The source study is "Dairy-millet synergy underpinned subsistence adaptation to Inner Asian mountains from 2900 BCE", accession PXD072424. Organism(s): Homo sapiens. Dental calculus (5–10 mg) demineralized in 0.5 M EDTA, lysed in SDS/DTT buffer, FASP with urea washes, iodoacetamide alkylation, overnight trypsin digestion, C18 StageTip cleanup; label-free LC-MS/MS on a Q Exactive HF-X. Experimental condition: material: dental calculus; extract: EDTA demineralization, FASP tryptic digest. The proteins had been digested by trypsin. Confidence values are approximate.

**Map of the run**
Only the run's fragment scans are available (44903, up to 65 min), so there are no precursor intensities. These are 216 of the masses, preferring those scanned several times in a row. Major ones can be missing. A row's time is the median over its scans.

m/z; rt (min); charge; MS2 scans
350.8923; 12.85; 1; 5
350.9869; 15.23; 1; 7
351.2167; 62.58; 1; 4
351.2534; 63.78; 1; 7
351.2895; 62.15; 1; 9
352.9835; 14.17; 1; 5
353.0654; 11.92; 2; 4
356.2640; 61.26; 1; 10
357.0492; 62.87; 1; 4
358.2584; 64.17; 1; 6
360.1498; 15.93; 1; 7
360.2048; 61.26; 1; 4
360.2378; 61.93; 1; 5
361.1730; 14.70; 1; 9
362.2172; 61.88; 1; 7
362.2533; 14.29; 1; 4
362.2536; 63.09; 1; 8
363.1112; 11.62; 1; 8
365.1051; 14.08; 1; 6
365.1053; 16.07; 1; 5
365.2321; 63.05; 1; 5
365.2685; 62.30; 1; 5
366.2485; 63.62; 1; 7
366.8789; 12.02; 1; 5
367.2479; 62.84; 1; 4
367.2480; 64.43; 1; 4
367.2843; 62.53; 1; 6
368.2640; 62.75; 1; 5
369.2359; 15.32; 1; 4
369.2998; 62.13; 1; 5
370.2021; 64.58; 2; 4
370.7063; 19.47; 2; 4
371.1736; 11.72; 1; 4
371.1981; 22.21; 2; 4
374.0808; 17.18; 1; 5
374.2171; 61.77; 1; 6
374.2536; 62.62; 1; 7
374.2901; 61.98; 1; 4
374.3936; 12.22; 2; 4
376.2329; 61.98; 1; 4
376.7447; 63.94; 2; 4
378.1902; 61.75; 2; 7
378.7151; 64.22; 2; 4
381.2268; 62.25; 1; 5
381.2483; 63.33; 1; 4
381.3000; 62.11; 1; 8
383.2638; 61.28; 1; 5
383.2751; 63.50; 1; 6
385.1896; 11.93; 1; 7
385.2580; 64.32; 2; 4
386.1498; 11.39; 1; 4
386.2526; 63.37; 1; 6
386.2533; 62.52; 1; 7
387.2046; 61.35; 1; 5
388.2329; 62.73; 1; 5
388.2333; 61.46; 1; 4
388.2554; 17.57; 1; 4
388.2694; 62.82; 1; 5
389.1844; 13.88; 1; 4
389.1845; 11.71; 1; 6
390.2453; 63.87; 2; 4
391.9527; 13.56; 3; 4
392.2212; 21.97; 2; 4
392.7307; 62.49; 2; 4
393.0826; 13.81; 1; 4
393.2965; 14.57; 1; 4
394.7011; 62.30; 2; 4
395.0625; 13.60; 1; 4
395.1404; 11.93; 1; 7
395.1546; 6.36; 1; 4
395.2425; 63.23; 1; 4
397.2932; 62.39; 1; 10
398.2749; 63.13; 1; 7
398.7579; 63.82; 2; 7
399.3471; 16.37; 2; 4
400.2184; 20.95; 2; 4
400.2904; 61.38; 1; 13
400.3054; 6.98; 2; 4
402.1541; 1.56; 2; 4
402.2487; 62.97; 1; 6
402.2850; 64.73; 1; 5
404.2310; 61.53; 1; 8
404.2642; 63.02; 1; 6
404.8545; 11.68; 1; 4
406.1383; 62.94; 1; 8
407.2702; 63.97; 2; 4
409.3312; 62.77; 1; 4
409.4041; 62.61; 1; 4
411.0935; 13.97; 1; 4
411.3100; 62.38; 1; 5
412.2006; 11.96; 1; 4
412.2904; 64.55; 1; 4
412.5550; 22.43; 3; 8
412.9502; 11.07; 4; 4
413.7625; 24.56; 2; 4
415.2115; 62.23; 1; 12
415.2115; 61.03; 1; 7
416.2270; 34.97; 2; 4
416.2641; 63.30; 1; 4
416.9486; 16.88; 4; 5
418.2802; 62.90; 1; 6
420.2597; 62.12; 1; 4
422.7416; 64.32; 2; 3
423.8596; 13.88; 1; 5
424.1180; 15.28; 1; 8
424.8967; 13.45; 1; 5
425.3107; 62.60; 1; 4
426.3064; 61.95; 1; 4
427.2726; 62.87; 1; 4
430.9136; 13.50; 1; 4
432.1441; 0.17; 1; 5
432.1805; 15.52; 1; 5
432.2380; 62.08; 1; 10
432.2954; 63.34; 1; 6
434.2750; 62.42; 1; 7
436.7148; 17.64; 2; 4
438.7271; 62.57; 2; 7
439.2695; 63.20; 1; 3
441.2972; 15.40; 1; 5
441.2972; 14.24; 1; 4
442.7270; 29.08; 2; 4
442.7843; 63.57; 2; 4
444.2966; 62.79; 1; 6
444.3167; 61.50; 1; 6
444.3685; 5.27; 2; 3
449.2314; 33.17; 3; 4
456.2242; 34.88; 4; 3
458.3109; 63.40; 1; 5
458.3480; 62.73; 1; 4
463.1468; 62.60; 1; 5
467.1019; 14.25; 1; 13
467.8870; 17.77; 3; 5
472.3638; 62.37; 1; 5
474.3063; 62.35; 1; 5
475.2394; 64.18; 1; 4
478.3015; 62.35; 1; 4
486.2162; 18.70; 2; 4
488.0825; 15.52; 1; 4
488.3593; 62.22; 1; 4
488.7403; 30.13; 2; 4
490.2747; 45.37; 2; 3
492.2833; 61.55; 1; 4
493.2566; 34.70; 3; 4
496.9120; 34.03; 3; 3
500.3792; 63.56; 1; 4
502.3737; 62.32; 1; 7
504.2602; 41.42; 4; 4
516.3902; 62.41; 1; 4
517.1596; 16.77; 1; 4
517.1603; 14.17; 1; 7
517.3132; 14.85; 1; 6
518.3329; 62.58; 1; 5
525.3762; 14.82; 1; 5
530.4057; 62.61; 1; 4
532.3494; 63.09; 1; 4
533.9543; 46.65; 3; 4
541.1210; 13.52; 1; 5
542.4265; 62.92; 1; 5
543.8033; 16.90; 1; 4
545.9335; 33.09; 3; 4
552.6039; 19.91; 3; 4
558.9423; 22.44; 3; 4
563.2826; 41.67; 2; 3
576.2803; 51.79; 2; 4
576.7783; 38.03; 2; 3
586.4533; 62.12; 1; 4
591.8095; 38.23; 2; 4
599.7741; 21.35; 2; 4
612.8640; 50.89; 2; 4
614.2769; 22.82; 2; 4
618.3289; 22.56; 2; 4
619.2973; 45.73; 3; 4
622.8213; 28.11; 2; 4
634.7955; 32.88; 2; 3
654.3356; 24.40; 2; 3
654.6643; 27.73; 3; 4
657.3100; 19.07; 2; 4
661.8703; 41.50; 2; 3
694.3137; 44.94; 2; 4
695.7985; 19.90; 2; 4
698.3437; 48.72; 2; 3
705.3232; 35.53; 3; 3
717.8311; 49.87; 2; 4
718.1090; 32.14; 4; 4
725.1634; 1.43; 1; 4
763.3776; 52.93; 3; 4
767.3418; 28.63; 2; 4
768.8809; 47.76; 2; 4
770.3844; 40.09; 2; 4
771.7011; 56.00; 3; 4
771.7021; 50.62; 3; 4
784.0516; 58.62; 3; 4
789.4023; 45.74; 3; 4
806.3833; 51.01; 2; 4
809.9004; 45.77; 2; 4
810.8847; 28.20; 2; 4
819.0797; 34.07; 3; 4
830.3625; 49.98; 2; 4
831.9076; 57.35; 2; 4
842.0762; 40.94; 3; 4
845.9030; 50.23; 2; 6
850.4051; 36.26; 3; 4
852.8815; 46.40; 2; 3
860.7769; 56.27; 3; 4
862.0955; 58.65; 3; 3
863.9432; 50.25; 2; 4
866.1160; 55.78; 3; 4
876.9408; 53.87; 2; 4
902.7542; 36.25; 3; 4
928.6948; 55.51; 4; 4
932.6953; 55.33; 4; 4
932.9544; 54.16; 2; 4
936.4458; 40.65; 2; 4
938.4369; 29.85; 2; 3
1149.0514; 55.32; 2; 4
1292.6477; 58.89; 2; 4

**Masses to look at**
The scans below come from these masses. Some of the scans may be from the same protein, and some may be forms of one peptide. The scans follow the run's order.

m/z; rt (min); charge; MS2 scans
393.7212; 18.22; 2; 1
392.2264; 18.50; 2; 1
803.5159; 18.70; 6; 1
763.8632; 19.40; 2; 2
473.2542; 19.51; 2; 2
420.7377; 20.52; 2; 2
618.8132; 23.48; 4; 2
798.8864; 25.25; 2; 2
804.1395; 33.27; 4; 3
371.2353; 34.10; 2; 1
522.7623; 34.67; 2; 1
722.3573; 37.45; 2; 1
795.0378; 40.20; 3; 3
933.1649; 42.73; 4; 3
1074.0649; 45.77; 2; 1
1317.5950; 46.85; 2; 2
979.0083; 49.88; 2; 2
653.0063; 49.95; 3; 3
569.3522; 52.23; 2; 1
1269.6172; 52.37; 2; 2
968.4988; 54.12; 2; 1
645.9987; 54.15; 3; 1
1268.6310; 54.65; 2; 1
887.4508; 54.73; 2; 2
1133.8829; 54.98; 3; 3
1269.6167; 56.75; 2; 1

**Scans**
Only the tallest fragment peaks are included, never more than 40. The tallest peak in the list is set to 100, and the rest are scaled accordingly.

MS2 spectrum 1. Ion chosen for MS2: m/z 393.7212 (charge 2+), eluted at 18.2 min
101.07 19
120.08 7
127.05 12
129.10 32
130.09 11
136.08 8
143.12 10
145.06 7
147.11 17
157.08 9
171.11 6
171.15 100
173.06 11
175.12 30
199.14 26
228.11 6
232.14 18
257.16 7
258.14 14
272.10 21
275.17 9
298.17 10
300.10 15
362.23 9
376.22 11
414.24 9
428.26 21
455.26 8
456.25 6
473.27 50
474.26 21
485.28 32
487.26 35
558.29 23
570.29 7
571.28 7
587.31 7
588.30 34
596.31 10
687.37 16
Labelled peaks: 147.11 = y1 +K, 275.17 = y2 +Q, 376.22 = y3 +T, 473.27 = y4 +P, 588.30 = y5 +N[Deamidated], 687.37 = y6 +V, 199.14 = b2 +VV, 129.10 = y1-H2O, 130.09 = y1-NH3, 257.16 = y2-H2O, 258.14 = y2-NH3, 455.26 = y4-H2O, 456.25 = y4-NH3, 570.29 = y5-H2O, 171.15 = a2, 101.07 = imm. Q
Peptide call: VVN[Deamidated]PTQK
Probability: 99%
Could also be: -

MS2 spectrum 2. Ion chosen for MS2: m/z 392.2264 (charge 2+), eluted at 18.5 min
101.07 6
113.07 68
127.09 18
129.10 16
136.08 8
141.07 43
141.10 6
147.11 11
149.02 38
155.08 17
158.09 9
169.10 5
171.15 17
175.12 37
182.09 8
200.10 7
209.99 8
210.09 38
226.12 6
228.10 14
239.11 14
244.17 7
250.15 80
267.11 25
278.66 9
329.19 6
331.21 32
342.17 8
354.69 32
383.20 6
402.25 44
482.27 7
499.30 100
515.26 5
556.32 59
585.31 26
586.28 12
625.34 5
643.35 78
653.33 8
Labelled peaks: 175.12 = y1 +R, 585.31 = y6, 158.09 = y1-NH3, 171.15 = a2, 101.07 = imm. Q
Peptide call: VVGPQGAR
Probability: 55%
Could also be: -

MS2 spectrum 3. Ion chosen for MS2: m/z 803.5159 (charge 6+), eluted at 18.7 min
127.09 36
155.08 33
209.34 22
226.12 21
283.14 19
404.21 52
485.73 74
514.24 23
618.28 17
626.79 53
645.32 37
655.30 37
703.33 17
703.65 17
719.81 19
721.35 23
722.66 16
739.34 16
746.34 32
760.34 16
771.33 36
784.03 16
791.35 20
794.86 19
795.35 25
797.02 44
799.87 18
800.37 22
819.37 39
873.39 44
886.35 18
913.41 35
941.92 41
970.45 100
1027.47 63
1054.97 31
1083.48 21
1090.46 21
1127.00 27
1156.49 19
Labelled peaks: no ion series assigned
Peptide call: unidentified

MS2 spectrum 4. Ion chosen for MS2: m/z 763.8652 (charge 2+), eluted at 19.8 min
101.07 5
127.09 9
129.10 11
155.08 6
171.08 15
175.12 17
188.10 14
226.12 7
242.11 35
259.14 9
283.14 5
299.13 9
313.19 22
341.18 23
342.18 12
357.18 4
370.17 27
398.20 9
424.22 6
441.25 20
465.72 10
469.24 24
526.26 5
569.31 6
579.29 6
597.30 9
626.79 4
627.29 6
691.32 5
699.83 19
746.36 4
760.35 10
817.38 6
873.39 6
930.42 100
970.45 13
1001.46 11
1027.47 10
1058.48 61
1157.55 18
Labelled peaks: 175.12 = y1 +R, 760.35 = y8, 817.38 = y9 +G, 930.42 = y10 +P[Oxidation], 465.72 = y10^2, 1001.46 = y11 +A, 1058.48 = y12 +G, 1157.55 = y13 +V, 699.83 = y16^2 +P[Oxidation]GA, 242.11 = b3 +GAP[Oxidation], 299.13 = b4 +G, 370.17 = b5 +A, 469.24 = b6 +V, 526.26 = b7 +G, 597.30 = b8 +A, 691.32 = y16-NH3^2, 101.07 = a2, 342.18 = a5, 441.25 = a6, 171.08 = internal P[Oxidation]G, 341.18 = internal P[Oxidation]GAV, 398.20 = internal P[Oxidation]GAVG
Peptide call: GAP[Oxidation]GAVGAP[Oxidation]GP[Oxidation]AGATGDR
Probability: 65%
Could also be: -

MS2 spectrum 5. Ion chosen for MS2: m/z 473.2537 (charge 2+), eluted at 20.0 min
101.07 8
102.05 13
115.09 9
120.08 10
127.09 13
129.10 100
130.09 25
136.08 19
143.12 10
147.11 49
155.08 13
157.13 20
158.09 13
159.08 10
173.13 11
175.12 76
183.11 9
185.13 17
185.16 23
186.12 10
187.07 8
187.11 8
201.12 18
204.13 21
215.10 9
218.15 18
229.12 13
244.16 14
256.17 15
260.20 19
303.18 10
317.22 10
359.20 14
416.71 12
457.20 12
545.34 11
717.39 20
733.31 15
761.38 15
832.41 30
Labelled peaks: 175.12 = y1 +R, 545.34 = y4 +EIK, 717.39 = y6 +GN[Deamidated], 359.20 = y6^2, 832.41 = y7 +D, 416.71 = y7^2, 229.12 = b2 +LD, 158.09 = y1-NH3, 201.12 = a2, 102.05 = imm. E
Peptide call: LDGN[Deamidated]EIKR
Probability: 95%
Could also be: -

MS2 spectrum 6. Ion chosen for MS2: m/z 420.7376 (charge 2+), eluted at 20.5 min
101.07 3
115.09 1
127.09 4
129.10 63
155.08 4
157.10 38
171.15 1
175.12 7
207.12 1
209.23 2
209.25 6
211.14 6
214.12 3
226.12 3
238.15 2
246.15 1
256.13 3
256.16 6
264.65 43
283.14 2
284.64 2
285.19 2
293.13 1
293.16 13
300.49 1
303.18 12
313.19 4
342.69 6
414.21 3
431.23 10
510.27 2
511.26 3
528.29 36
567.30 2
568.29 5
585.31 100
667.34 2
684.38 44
Labelled peaks: 175.12 = y1 +R, 246.15 = y2 +A, 303.18 = y3 +G, 431.23 = y4 +Q, 528.29 = y5 +P, 264.65 = y5^2, 585.31 = y6 +G, 293.16 = y6^2, 684.38 = y7 +V, 342.69 = y7^2, 157.10 = b2 +GV, 256.16 = b3 +V, 313.19 = b4 +G, 414.21 = y4-NH3, 511.26 = y5-NH3, 256.13 = y5-NH3^2, 568.29 = y6-NH3, 284.64 = y6-NH3^2, 667.34 = y7-NH3, 238.15 = b3-H2O, 129.10 = a2, 285.19 = a4, 127.09 = internal GP-CO, 155.08 = internal GP, 226.12 = internal PQ, 283.14 = internal GPQ, 101.07 = imm. Q
Peptide call: GVVGPQGAR
Probability: 99%
Could also be: -

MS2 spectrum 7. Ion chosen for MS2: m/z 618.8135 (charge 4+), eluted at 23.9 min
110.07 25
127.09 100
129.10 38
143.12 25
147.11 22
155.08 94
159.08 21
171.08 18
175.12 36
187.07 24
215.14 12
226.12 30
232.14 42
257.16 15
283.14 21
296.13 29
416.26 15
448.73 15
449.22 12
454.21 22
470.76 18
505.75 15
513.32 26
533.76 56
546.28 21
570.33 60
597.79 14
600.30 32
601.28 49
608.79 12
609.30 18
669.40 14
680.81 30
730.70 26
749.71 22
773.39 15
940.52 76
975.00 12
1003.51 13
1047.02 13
Labelled peaks: no ion series assigned
Peptide call: unidentified

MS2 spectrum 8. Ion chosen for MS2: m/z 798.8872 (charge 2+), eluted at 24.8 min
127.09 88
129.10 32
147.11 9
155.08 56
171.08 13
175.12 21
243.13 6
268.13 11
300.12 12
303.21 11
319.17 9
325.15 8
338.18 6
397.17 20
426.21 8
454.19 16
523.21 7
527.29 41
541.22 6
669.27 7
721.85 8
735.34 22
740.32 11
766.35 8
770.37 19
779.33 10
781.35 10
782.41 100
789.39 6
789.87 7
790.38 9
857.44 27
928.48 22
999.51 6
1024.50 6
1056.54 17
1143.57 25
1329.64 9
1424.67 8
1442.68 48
Labelled peaks: 175.12 = y1 +R, 319.17 = y3 +GS, 857.44 = y9, 928.48 = y10 +A, 999.51 = y11 +A, 1056.54 = y12 +G, 1143.57 = y13 +S, 1329.64 = y15 +GE, 1442.68 = y16 +P[Oxidation], 721.85 = y16^2, 770.37 = y17^2 +P, 155.08 = b2 +GP, 268.13 = b3 +P[Oxidation], 325.15 = b4 +G, 454.19 = b5 +E, 541.22 = b6 +S, 669.27 = b8 +GA, 740.32 = b9 +A, 527.29 = y5-H2O, 782.41 = y8-H2O, 1424.67 = y16-H2O, 523.21 = b6-H2O, 779.33 = b10-H2O, 127.09 = a2, 789.87 = precursor-H2O^2, 171.08 = internal P[Oxidation]G, 300.12 = internal P[Oxidation]GE, 397.17 = internal PP[Oxidation]GE, 790.38 = precursor-H2O^2 iso1
Peptide call: GPP[Oxidation]GESGAAGPTGP[Oxidation]IGSR
Probability: 35%
Could also be: GPP[Oxidation]GESGAAGP[Oxidation]TGPIGSR (35%)
The peaks do not settle the modification site.

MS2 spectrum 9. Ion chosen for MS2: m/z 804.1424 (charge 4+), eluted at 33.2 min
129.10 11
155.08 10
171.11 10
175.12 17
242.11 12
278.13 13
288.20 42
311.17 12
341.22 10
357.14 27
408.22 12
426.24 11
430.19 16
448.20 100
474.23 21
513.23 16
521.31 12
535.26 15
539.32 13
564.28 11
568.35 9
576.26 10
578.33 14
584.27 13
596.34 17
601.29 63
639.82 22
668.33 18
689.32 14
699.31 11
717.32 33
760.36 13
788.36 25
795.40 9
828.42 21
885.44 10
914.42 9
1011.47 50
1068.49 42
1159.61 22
Labelled peaks: 175.12 = y1 +R, 474.23 = y4 +P[Oxidation]GE, 828.42 = y8, 885.44 = y9 +G, 535.26 = y11^2 +PS, 155.08 = b2 +GP, 242.11 = b3 +S, 717.32 = b16^2
Peptide call: GPSGPP[Oxidation]GPDGNKGEP[Oxidation]GVVGAVGTAGPSGPSGLP[Oxidation]GER
Probability: 30%
Could also be: -

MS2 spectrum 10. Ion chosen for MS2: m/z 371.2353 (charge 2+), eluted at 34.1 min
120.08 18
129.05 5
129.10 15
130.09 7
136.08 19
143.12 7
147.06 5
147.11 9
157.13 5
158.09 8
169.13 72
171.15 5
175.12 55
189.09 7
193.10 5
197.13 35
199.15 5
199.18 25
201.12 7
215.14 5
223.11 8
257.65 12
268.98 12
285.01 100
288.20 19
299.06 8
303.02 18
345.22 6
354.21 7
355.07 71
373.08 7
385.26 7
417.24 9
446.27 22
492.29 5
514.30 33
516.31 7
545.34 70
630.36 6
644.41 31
Labelled peaks: 175.12 = y1 +R, 288.20 = y2 +I, 345.22 = y3 +G, 446.27 = y4 +T, 545.34 = y5 +V, 644.41 = y6 +V, 197.13 = b2 +PV, 158.09 = y1-NH3, 169.13 = a2, 201.12 = internal VT
Peptide call: PVVTGIR
Probability: 99%
Could also be: -

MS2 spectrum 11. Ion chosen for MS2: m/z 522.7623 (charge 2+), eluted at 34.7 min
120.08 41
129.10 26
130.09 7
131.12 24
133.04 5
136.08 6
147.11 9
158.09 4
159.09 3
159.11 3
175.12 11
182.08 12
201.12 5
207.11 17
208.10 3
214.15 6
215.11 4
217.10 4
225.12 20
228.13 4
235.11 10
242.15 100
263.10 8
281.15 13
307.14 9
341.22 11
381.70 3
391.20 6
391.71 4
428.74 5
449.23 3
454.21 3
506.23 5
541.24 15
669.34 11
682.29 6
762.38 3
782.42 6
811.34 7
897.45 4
Labelled peaks: 147.11 = y1 +K, 307.14 = y2 +C[Carbamidomethyl], 454.21 = y3 +F, 541.24 = y4 +S, 669.34 = y5 +K, 782.42 = y6 +I, 391.71 = y6^2, 897.45 = y7 +D, 449.23 = y7^2, 263.10 = b2 +FD, 129.10 = y1-H2O, 130.09 = y1-NH3, 235.11 = a2, 120.08 = imm. F, 133.04 = imm. C(cam)
Peptide call: FDIKSFC[Carbamidomethyl]K
Probability: 99%
Could also be: -

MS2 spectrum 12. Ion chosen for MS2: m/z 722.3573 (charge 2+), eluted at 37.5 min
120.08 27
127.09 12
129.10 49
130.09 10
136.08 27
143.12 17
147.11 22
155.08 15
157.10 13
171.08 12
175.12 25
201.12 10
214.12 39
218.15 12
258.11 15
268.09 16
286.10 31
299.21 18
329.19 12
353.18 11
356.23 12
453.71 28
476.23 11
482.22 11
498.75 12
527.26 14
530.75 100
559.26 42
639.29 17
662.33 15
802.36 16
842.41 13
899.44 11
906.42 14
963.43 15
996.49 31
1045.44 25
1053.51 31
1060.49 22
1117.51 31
Labelled peaks: 175.12 = y1 +R, 662.33 = y6, 906.42 = y8 +PM[Oxidation], 453.71 = y8^2, 963.43 = y9 +G, 482.22 = y9^2, 1060.49 = y10 +P, 530.75 = y10^2, 1117.51 = y11 +G, 559.26 = y11^2, 157.10 = b2 +GV, 214.12 = b3 +G, 842.41 = y8-CH4SO, 899.44 = y9-CH4SO, 996.49 = y10-CH4SO, 498.75 = y10-CH4SO^2, 1053.51 = y11-CH4SO, 527.26 = y11-CH4SO^2, 129.10 = a2, 127.09 = internal GP-CO, 155.08 = internal GP
Peptide call: GVGLGPGPM[Oxidation]GLM[Dioxidation]GPR
Probability: 65%
Could also be: GVGLGPGP[Oxidation]MGLM[Dioxidation]GPR (20%)
The peaks do not settle the modification site.

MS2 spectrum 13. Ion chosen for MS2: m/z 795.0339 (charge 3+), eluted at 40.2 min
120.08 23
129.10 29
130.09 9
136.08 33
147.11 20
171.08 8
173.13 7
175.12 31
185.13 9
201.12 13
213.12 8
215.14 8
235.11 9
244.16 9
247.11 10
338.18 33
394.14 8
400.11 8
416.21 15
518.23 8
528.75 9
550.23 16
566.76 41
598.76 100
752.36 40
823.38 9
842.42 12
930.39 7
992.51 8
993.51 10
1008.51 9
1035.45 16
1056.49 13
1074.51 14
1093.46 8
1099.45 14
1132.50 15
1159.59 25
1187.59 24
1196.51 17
Labelled peaks: 175.12 = y1 +R, 1099.45 = y8, 550.23 = y8^2, 1196.51 = y9 +P, 598.76 = y9^2, 1074.51 = b10, 1187.59 = b11 +L, 823.38 = y6-CH4SO, 1035.45 = y8-CH4SO, 518.23 = y8-CH4SO^2, 1132.50 = y9-CH4SO, 566.76 = y9-CH4SO^2, 1056.49 = b10-H2O, 528.75 = b10-H2O^2, 201.12 = a2, 1159.59 = a11, 136.08 = imm. Y
Peptide call: LDGN[Deamidated]RISETSLPPDM[Oxidation]YEC[Carbamidomethyl]LR
Probability: 40%
Could also be: LDGN[Deamidated]RISETSLPP[Oxidation]DMYEC[Carbamidomethyl]LR (10%)
The peaks do not settle the modification site.

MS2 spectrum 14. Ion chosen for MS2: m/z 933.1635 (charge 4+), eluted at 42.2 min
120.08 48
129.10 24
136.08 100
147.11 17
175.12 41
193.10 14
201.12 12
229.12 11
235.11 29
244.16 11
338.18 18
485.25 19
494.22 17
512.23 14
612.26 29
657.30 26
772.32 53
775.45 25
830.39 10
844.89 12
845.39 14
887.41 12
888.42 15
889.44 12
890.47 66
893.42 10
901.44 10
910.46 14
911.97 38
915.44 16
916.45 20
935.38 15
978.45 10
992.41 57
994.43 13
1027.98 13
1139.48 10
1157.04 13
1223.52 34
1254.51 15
Labelled peaks: 175.12 = y1 +R, 338.18 = y2 +Y, 485.25 = y3 +F, 657.30 = y5 +GD, 772.32 = y6 +D, 935.38 = y7 +Y, 992.41 = y8 +G, 1139.48 = y9 +F, 1254.51 = y10 +D, 830.39 = b9, 887.41 = b10 +G, 844.89 = b19^2, 893.42 = b20^2 +P, 978.45 = b22^2 +P[Oxidation]G, 1027.98 = b23^2 +V, 1157.04 = b27^2, 1223.52 = y24-NH3^2, 120.08 = imm. F, 136.08 = imm. Y, 845.39 = b19^2 iso1
Peptide call: GPQGHQGPAGPP[Oxidation]GP[Oxidation]PGPP[Oxidation]GPP[Oxidation]GVSGGGYDFGYDGDFYR
Probability: 10%
Could also be: GPQGHQGPAGPPGP[Oxidation]P[Oxidation]GPP[Oxidation]GPP[Oxidation]GVSGGGYDFGYDGDFYR (10%); GPQGHQGPAGP[Oxidation]P[Oxidation]GPPGPP[Oxidation]GPP[Oxidation]GVSGGGYDFGYDGDFYR (10%); GPQGHQGPAGP[Oxidation]PGPP[Oxidation]GPP[Oxidation]GPP[Oxidation]GVSGGGYDFGYDGDFYR (10%)
The peaks do not settle the modification site.

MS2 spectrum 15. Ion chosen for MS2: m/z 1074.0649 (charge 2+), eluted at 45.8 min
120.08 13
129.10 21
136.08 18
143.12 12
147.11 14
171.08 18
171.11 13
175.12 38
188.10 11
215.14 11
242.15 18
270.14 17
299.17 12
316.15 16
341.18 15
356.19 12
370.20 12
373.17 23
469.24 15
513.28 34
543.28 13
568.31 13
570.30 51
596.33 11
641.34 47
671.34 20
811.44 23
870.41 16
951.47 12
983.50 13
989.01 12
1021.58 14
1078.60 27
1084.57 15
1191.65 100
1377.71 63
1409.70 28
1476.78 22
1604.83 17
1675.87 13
Labelled peaks: no ion series assigned
Peptide call: unassigned

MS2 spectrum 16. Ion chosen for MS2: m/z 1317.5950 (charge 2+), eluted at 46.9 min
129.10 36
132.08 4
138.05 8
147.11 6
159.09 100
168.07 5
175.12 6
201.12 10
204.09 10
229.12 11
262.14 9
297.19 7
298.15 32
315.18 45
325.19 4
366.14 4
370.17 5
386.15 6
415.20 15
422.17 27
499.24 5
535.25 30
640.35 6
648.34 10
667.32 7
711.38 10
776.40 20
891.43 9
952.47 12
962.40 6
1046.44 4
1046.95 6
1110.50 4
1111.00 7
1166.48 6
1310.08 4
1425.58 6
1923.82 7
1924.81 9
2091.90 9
Labelled peaks: 147.11 = y1 +K, 262.14 = y2 +D, 422.17 = y3 +C[Carbamidomethyl], 535.25 = y4 +L, 648.34 = y5 +I, 776.40 = y7 +GA, 891.43 = y8 +N[Deamidated], 1166.48 = y10 +C[Carbamidomethyl]D, 1425.58 = y12 +C[Carbamidomethyl]V, 1923.82 = y16, 962.40 = y16^2, 2091.90 = y18 +PA, 1046.44 = y18^2, 1110.50 = y19^2 +K, 229.12 = b2 +DI, 415.20 = b3 +W, 640.35 = b5 +KP, 711.38 = b6 +A, 129.10 = y1-H2O, 201.12 = a2, 297.19 = internal KPA, 315.18 = internal WK, 386.15 = internal PC[Carbamidomethyl]Q, 499.24 = internal PC[Carbamidomethyl]QI, 667.32 = internal PAPC[Carbamidomethyl]QI, 159.09 = imm. W, 1046.95 = y18^2 iso1, 1111.00 = y19^2 iso1
Peptide call: DIWKPAPC[Carbamidomethyl]QIC[Carbamidomethyl]VC[Carbamidomethyl]DN[Deamidated]GAILC[Carbamidomethyl]DK
Probability: 99%
Could also be: -

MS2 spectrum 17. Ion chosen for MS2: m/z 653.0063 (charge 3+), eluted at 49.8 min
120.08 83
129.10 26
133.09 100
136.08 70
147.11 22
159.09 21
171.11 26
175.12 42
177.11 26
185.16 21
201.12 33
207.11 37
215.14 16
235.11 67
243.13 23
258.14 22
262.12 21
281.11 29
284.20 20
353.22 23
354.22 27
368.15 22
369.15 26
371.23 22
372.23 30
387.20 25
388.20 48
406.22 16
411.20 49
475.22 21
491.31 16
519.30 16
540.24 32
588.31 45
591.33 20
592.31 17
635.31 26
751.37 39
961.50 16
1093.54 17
Labelled peaks: 175.12 = y1 +R, 475.22 = y4 +QGN[Deamidated], 588.31 = y5 +L, 751.37 = y6 +Y, 1093.54 = b10, 961.50 = b9-H2O, 136.08 = imm. Y
Peptide call: IPPVNTN[Deamidated]LENLYLQGN[Deamidated]R
Probability: 30%
Could also be: IPPVN[Deamidated]TNLENLYLQGN[Deamidated]R (20%); IPPVNTN[Deamidated]LENLYLQ[Deamidated]GNR (10%); IPPVN[Deamidated]TNLENLYLQ[Deamidated]GNR (10%)
The peaks do not settle the modification site.

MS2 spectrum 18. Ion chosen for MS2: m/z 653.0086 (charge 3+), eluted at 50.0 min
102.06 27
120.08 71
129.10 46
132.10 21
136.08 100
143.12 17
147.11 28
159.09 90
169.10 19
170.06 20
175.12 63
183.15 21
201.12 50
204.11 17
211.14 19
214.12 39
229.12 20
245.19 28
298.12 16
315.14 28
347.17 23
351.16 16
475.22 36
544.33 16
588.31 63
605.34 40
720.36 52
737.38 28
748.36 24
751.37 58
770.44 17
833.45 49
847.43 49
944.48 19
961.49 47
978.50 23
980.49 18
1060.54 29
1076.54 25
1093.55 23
Labelled peaks: 175.12 = y1 +R, 347.17 = y3 +GN[Deamidated], 475.22 = y4 +Q, 588.31 = y5 +L, 751.37 = y6 +Y, 978.50 = y8 +NL, 211.14 = b2 +IP, 737.38 = b7, 1093.55 = b10 +LEN, 847.43 = y7-NH3, 961.49 = b9-H2O, 183.15 = a2, 201.12 = internal N[Deamidated]L-CO, 214.12 = internal VN, 229.12 = internal N[Deamidated]L, 102.06 = imm. E, 136.08 = imm. Y
Peptide call: IPPVNTN[Deamidated]LENLYLQGN[Deamidated]R
Probability: 55%
Could also be: IPPVN[Deamidated]TNLENLYLQGN[Deamidated]R (40%)
The peaks do not settle the modification site.

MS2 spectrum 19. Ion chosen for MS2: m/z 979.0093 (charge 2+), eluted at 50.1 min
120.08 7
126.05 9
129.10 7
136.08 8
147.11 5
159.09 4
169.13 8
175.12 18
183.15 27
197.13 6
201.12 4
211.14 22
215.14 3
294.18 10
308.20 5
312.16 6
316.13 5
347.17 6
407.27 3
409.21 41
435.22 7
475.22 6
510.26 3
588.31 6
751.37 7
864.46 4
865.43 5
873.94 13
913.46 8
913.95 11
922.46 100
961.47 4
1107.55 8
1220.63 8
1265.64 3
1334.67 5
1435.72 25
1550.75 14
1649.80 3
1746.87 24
Labelled peaks: 175.12 = y1 +R, 347.17 = y3 +GN[Deamidated], 475.22 = y4 +Q, 588.31 = y5 +L, 751.37 = y6 +Y, 864.46 = y7 +L, 1107.55 = y9 +EN, 1220.63 = y10 +L, 1334.67 = y11 +N, 1435.72 = y12 +T, 1550.75 = y13 +N[Deamidated], 1649.80 = y14 +V, 1746.87 = y15 +P, 873.94 = y15^2, 922.46 = y16^2 +P, 211.14 = b2 +IP, 308.20 = b3 +P, 407.27 = b4 +V, 961.47 = y8-NH3, 865.43 = y15-NH3^2, 913.46 = y16-H2O^2, 913.95 = y16-NH3^2, 183.15 = a2, 169.13 = internal PV-CO, 197.13 = internal PV, 294.18 = internal PPV, 312.16 = internal PVN[Deamidated], 409.21 = internal PPVN[Deamidated], 136.08 = imm. Y
Peptide call: IPPVN[Deamidated]TNLENLYLQGN[Deamidated]R
Probability: 98%
Could also be: -

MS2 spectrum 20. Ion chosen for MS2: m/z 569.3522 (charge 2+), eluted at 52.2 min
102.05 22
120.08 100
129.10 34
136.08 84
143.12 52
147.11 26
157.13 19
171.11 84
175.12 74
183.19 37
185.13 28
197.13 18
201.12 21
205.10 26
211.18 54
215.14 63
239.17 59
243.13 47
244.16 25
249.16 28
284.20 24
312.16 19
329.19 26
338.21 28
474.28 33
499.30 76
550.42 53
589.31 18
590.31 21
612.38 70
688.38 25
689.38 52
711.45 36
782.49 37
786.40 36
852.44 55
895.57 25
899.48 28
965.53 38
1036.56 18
Labelled peaks: 175.12 = y1 +R, 329.19 = y3 +PG, 499.30 = y5 +GL, 612.38 = y6 +L, 711.45 = y7 +V, 782.49 = y8 +A, 895.57 = y9 +L, 243.13 = b2 +EI, 312.16 = y3-NH3, 338.21 = b3-H2O, 102.05 = a1, 215.14 = a2, 284.20 = internal LAV
Peptide call: EILAVLGLPGR
Probability: 99%
Could also be: -

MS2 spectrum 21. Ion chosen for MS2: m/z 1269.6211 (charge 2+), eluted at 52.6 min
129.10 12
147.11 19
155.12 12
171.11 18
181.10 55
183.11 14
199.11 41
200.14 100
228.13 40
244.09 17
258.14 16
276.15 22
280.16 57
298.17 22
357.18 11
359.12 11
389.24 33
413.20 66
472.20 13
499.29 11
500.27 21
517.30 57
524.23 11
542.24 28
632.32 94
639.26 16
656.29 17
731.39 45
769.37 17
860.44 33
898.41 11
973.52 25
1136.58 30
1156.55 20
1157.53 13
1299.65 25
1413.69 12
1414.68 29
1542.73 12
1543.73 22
Labelled peaks: 147.11 = y1 +K, 276.15 = y2 +E, 389.24 = y3 +L, 517.30 = y4 +Q, 632.32 = y5 +N[Deamidated], 731.39 = y6 +V, 860.44 = y7 +E, 973.52 = y8 +L, 1136.58 = y9 +Y, 1299.65 = y10 +Y, 1413.69 = y11 +N, 1542.73 = y12 +E, 228.13 = b2 +NI, 769.37 = b7, 129.10 = y1-H2O, 258.14 = y2-H2O, 499.29 = y4-H2O, 500.27 = y4-NH3, 200.14 = a2, 171.11 = internal PT-CO, 181.10 = internal PT-H2O, 199.11 = internal PT, 244.09 = internal EN, 280.16 = internal PTV-H2O, 298.17 = internal PTV, 357.18 = internal ENL, 359.12 = internal N[Deamidated]EN, 413.20 = internal PTVN[Deamidated], 472.20 = internal N[Deamidated]ENL, 542.24 = internal PTVN[Deamidated]E, 656.29 = internal PTVN[Deamidated]EN
Peptide call: NIPTVN[Deamidated]ENLENYYLEVN[Deamidated]QLEK
Probability: 70%
Could also be: NIPTVNENLENYYLEVN[Deamidated]QLEK with an M+1 precursor (5%); NIPTVNENLEN[Deamidated]YYLEVN[Deamidated]QLEK (5%); NIPTVNEN[Deamidated]LENYYLEVN[Deamidated]QLEK (5%)

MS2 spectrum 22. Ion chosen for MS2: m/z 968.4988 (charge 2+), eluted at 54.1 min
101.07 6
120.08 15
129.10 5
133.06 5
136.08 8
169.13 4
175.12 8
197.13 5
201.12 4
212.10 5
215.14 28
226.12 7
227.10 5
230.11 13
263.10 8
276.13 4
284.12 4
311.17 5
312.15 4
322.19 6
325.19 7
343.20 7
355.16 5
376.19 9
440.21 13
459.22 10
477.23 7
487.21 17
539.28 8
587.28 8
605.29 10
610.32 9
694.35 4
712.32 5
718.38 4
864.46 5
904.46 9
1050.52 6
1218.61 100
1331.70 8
Labelled peaks: 175.12 = y1 +R, 322.19 = y2 +F, 694.35 = y6, 864.46 = y8 +AV, 1050.52 = y10 +GE, 1218.61 = y12 +PA, 1331.70 = y13 +I, 263.10 = b2 +FD, 376.19 = b3 +L, 477.23 = b4 +T, 605.29 = b5 +Q, 718.38 = b6 +I, 459.22 = b4-H2O, 587.28 = b5-H2O, 197.13 = internal LT-H2O, 201.12 = internal VT, 212.10 = internal TQ-H2O, 215.14 = internal LT, 226.12 = internal PAG, 230.11 = internal TQ, 325.19 = internal LTQ-H2O, 343.20 = internal LTQ, 355.16 = internal PAGE, 101.07 = imm. Q, 120.08 = imm. F
Peptide call: FDLTQIPAGEAVTAAEFR
Probability: 99%
Could also be: -

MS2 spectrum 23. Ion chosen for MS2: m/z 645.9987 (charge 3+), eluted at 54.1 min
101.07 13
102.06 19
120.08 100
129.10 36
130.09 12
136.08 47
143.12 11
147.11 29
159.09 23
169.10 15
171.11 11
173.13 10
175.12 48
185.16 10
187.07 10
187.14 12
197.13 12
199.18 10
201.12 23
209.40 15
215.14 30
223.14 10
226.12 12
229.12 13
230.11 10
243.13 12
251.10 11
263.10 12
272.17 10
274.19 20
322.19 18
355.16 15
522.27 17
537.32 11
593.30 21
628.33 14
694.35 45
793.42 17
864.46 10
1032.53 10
The same neutral mass as scan 22, in a different charge state and at about the same time. Recurring here: scan 22's b2, y1, y2, y6 and y8.
Labelled peaks: 175.12 = y1 +R, 322.19 = y2 +F, 226.12 = y3^2 +E, 522.27 = y4 +A, 593.30 = y5 +A, 694.35 = y6 +T, 793.42 = y7 +V, 864.46 = y8 +A, 263.10 = b2 +FD, 355.16 = internal PAGE, 101.07 = imm. Q, 102.06 = imm. E, 120.08 = imm. F
Peptide call: FDLTQIPAGEAVTAAEFR
Probability: 99%
Could also be: -

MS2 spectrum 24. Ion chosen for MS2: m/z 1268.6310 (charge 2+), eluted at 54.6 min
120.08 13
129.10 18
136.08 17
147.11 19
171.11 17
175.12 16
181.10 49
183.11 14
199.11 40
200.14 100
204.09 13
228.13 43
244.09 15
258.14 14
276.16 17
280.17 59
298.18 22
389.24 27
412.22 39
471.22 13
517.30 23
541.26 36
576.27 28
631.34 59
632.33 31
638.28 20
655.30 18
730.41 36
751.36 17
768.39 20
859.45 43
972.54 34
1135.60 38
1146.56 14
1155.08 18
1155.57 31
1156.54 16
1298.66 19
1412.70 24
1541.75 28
Labelled peaks: 147.11 = y1 +K, 276.16 = y2 +E, 389.24 = y3 +L, 517.30 = y4 +Q, 631.34 = y5 +N, 730.41 = y6 +V, 859.45 = y7 +E, 972.54 = y8 +L, 1135.60 = y9 +Y, 1298.66 = y10 +Y, 1412.70 = y11 +N, 1541.75 = y12 +E, 1155.08 = y19^2, 228.13 = b2 +NI, 768.39 = b7, 129.10 = y1-H2O, 258.14 = y2-H2O, 1146.56 = y19-NH3^2, 751.36 = b7-NH3, 200.14 = a2, 171.11 = internal PT-CO, 181.10 = internal PT-H2O, 199.11 = internal PT, 244.09 = internal NE, 280.17 = internal PTV-H2O, 298.18 = internal PTV, 412.22 = internal PTVN, 471.22 = internal NENL, 541.26 = internal PTVNE, 655.30 = internal PTVNEN, 136.08 = imm. Y
Peptide call: NIPTVNENLENYYLEVNQLEK
Probability: 99%
Could also be: -

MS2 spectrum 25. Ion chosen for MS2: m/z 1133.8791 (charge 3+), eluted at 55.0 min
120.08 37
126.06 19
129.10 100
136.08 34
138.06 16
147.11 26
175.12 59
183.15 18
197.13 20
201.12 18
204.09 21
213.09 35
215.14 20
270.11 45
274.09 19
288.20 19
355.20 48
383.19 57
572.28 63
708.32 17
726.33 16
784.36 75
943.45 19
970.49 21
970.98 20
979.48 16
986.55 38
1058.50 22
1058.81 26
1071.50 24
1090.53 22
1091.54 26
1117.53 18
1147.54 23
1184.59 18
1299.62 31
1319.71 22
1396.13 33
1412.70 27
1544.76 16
Labelled peaks: 175.12 = y1 +R, 572.28 = y4 +SYF, 784.36 = y6 +PD, 1147.54 = y9 +YTV, 1299.62 = b23-H2O^2, 270.11 = internal PDG, 355.20 = internal GLPS, 383.19 = internal PDGL, 120.08 = imm. F, 136.08 = imm. Y
Peptide call: KVPDGLPSALEQLYM[Oxidation]EHN[Deamidated]NVYTVPDSYFR
Probability: 20%
Could also be: KVPDGLPSALEQLYM[Oxidation]EHNN[Deamidated]VYTVPDSYFR (10%); KVPDGLPSALEQ[Deamidated]LYM[Oxidation]EHNNVYTVPDSYFR (10%)
The peaks do not settle the modification site.

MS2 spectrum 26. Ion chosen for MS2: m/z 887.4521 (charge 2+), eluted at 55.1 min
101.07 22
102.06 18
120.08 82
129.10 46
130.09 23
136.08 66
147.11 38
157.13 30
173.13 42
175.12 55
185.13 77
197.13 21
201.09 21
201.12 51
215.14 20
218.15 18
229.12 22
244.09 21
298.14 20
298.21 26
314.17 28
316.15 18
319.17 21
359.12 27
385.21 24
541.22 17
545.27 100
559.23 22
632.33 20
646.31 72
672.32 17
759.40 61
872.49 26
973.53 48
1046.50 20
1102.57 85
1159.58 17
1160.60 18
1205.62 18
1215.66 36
Labelled peaks: 175.12 = y1 +R, 319.17 = y3 +GS, 545.27 = y5 +PE, 646.31 = y6 +T, 759.40 = y7 +L, 872.49 = y8 +L, 973.53 = y9 +T, 1102.57 = y10 +E, 1215.66 = y11 +I, 201.12 = b2 +SL, 316.15 = b3 +N[Deamidated], 559.23 = b5 +N[Deamidated]Q, 672.32 = b6 +I, 298.14 = b3-H2O, 541.22 = b5-H2O, 173.13 = a2, 197.13 = internal TL-H2O, 215.14 = internal TL, 229.12 = internal LN[Deamidated], 244.09 = internal N[Deamidated]Q, 359.12 = internal N[Deamidated]N[Deamidated]Q, 101.07 = imm. Q, 102.06 = imm. E
Peptide call: SLN[Deamidated]N[Deamidated]QIETLLTPEGSR
Probability: 65%
Could also be: SLN[Deamidated]NQ[Deamidated]IETLLTPEGSR (30%)
The peaks do not settle the modification site.

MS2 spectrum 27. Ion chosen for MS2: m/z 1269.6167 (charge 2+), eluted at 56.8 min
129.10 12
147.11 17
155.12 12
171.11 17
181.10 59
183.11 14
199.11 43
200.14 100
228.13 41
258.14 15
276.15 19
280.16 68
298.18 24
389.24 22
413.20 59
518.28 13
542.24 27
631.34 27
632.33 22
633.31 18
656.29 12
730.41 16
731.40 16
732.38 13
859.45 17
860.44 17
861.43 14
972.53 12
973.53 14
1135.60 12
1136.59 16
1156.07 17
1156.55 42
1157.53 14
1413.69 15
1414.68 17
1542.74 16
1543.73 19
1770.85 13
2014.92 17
Labelled peaks: 147.11 = y1 +K, 276.15 = y2 +E, 389.24 = y3 +L, 518.28 = y4 +Q[Deamidated], 632.33 = y5 +N, 731.40 = y6 +V, 860.44 = y7 +E, 973.53 = y8 +L, 1136.59 = y9 +Y, 1413.69 = y11 +NY, 1542.74 = y12 +E, 1770.85 = y14 +N[Deamidated]L, 1156.07 = y19^2, 228.13 = b2 +NI, 129.10 = y1-H2O, 258.14 = y2-H2O, 200.14 = a2, 280.16 = internal PTV-H2O, 298.18 = internal PTV, 656.29 = internal PTVNEN[Deamidated]
Peptide call: NIPTVNEN[Deamidated]LENYYLEVNQ[Deamidated]LEK
Probability: 45%
Could also be: NIPTVNENLEN[Deamidated]YYLEVNQ[Deamidated]LEK (25%); NIPTVNEN[Deamidated]LEN[Deamidated]YYLEVNQLEK (15%)
The peaks do not settle the modification site.

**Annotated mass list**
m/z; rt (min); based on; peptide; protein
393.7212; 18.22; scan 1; VVN[Deamidated]PTQK; SERPINA1 (or a close relative)
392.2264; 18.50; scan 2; VVGPQGAR (uncertain); COL1A2, if the peptide is right
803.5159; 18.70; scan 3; unlabelled; -
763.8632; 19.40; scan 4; GAP[Oxidation]GAVGAP[Oxidation]GP[Oxidation]AGATGDR (uncertain); COL1A2, if the peptide is right
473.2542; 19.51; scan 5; LDGN[Deamidated]EIKR; FMOD
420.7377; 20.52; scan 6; GVVGPQGAR; COL1A2
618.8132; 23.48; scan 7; unlabelled; -
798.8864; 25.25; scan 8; GPP[Oxidation]GESGAAGPTGP[Oxidation]IGSR (only a guess); COL1A2, if the peptide is right
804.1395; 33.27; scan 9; GPSGPP[Oxidation]GPDGNKGEP[Oxidation]GVVGAVGTAGPSGPSGLP[Oxidation]GER (only a guess); COL1A2, if the peptide is right
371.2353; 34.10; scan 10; PVVTGIR; COL5A2
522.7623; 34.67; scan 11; FDIKSFC[Carbamidomethyl]K; LUM
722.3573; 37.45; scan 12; GVGLGPGPM[Oxidation]GLM[Dioxidation]GPR (site uncertain); COL1A2
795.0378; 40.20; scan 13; LDGN[Deamidated]RISETSLPPDM[Oxidation]YEC[Carbamidomethyl]LR (only a guess); LUM, if the peptide is right
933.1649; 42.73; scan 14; GPQGHQGPAGPP[Oxidation]GP[Oxidation]PGPP[Oxidation]GPP[Oxidation]GVSGGGYDFGYDGDFYR (only a guess); COL1A2, if the peptide is right
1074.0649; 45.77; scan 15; unlabelled; -
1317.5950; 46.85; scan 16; DIWKPAPC[Carbamidomethyl]QIC[Carbamidomethyl]VC[Carbamidomethyl]DN[Deamidated]GAILC[Carbamidomethyl]DK; COL5A2
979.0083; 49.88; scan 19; IPPVN[Deamidated]TNLENLYLQGN[Deamidated]R; FMOD
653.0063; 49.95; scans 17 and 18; IPPVNTN[Deamidated]LENLYLQGN[Deamidated]R (site uncertain); FMOD
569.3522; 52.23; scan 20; EILAVLGLPGR; BMP8A (or a close relative)
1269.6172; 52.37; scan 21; NIPTVN[Deamidated]ENLENYYLEVN[Deamidated]QLEK (modification uncertain); LUM
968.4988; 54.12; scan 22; FDLTQIPAGEAVTAAEFR; BMP8A (or a close relative)
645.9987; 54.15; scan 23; FDLTQIPAGEAVTAAEFR; BMP8A (or a close relative)
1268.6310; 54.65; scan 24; NIPTVNENLENYYLEVNQLEK; LUM
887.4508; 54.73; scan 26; SLN[Deamidated]N[Deamidated]QIETLLTPEGSR (site uncertain); COL1A2
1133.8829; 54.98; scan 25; KVPDGLPSALEQLYM[Oxidation]EHN[Deamidated]NVYTVPDSYFR (only a guess); FMOD, if the peptide is right
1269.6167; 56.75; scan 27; NIPTVNEN[Deamidated]LENYYLEVNQ[Deamidated]LEK (site uncertain); LUM

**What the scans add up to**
- Scans 5, 18 and 19: 2 peptides of Fibromodulin (FMOD, Q06828). These scans cover residues 308-324 and 350-357 of its 376 residues. Scans 17 and 25 may belong here too.
- Scans 6, 12 and 26: 3 peptides of Collagen alpha-2(I) chain (COL1A2, P08123). These scans cover residues 85-99, 157-165 and 1141-1156 of its 1366 residues. Scans 2, 4, 8, 9 and 14 may belong here too.
- Scans 10 and 16: 2 peptides of Collagen alpha-2(V) chain (COL5A2, P05997). These scans cover residues 52-73 and 122-128 of its 1499 residues.
- Scans 11, 21, 24 and 27: 2 peptides of Lumican (LUM, P51884). These scans cover residues 268-296 of its 338 residues. Scan 13 may belong here too.
- Scans 20, 22 and 23: 2 peptides of Bone morphogenetic protein 8A (BMP8A, Q7Z5Y6). These scans cover residues 47-57 and 130-147 of its 402 residues. Each could also come from a close relative.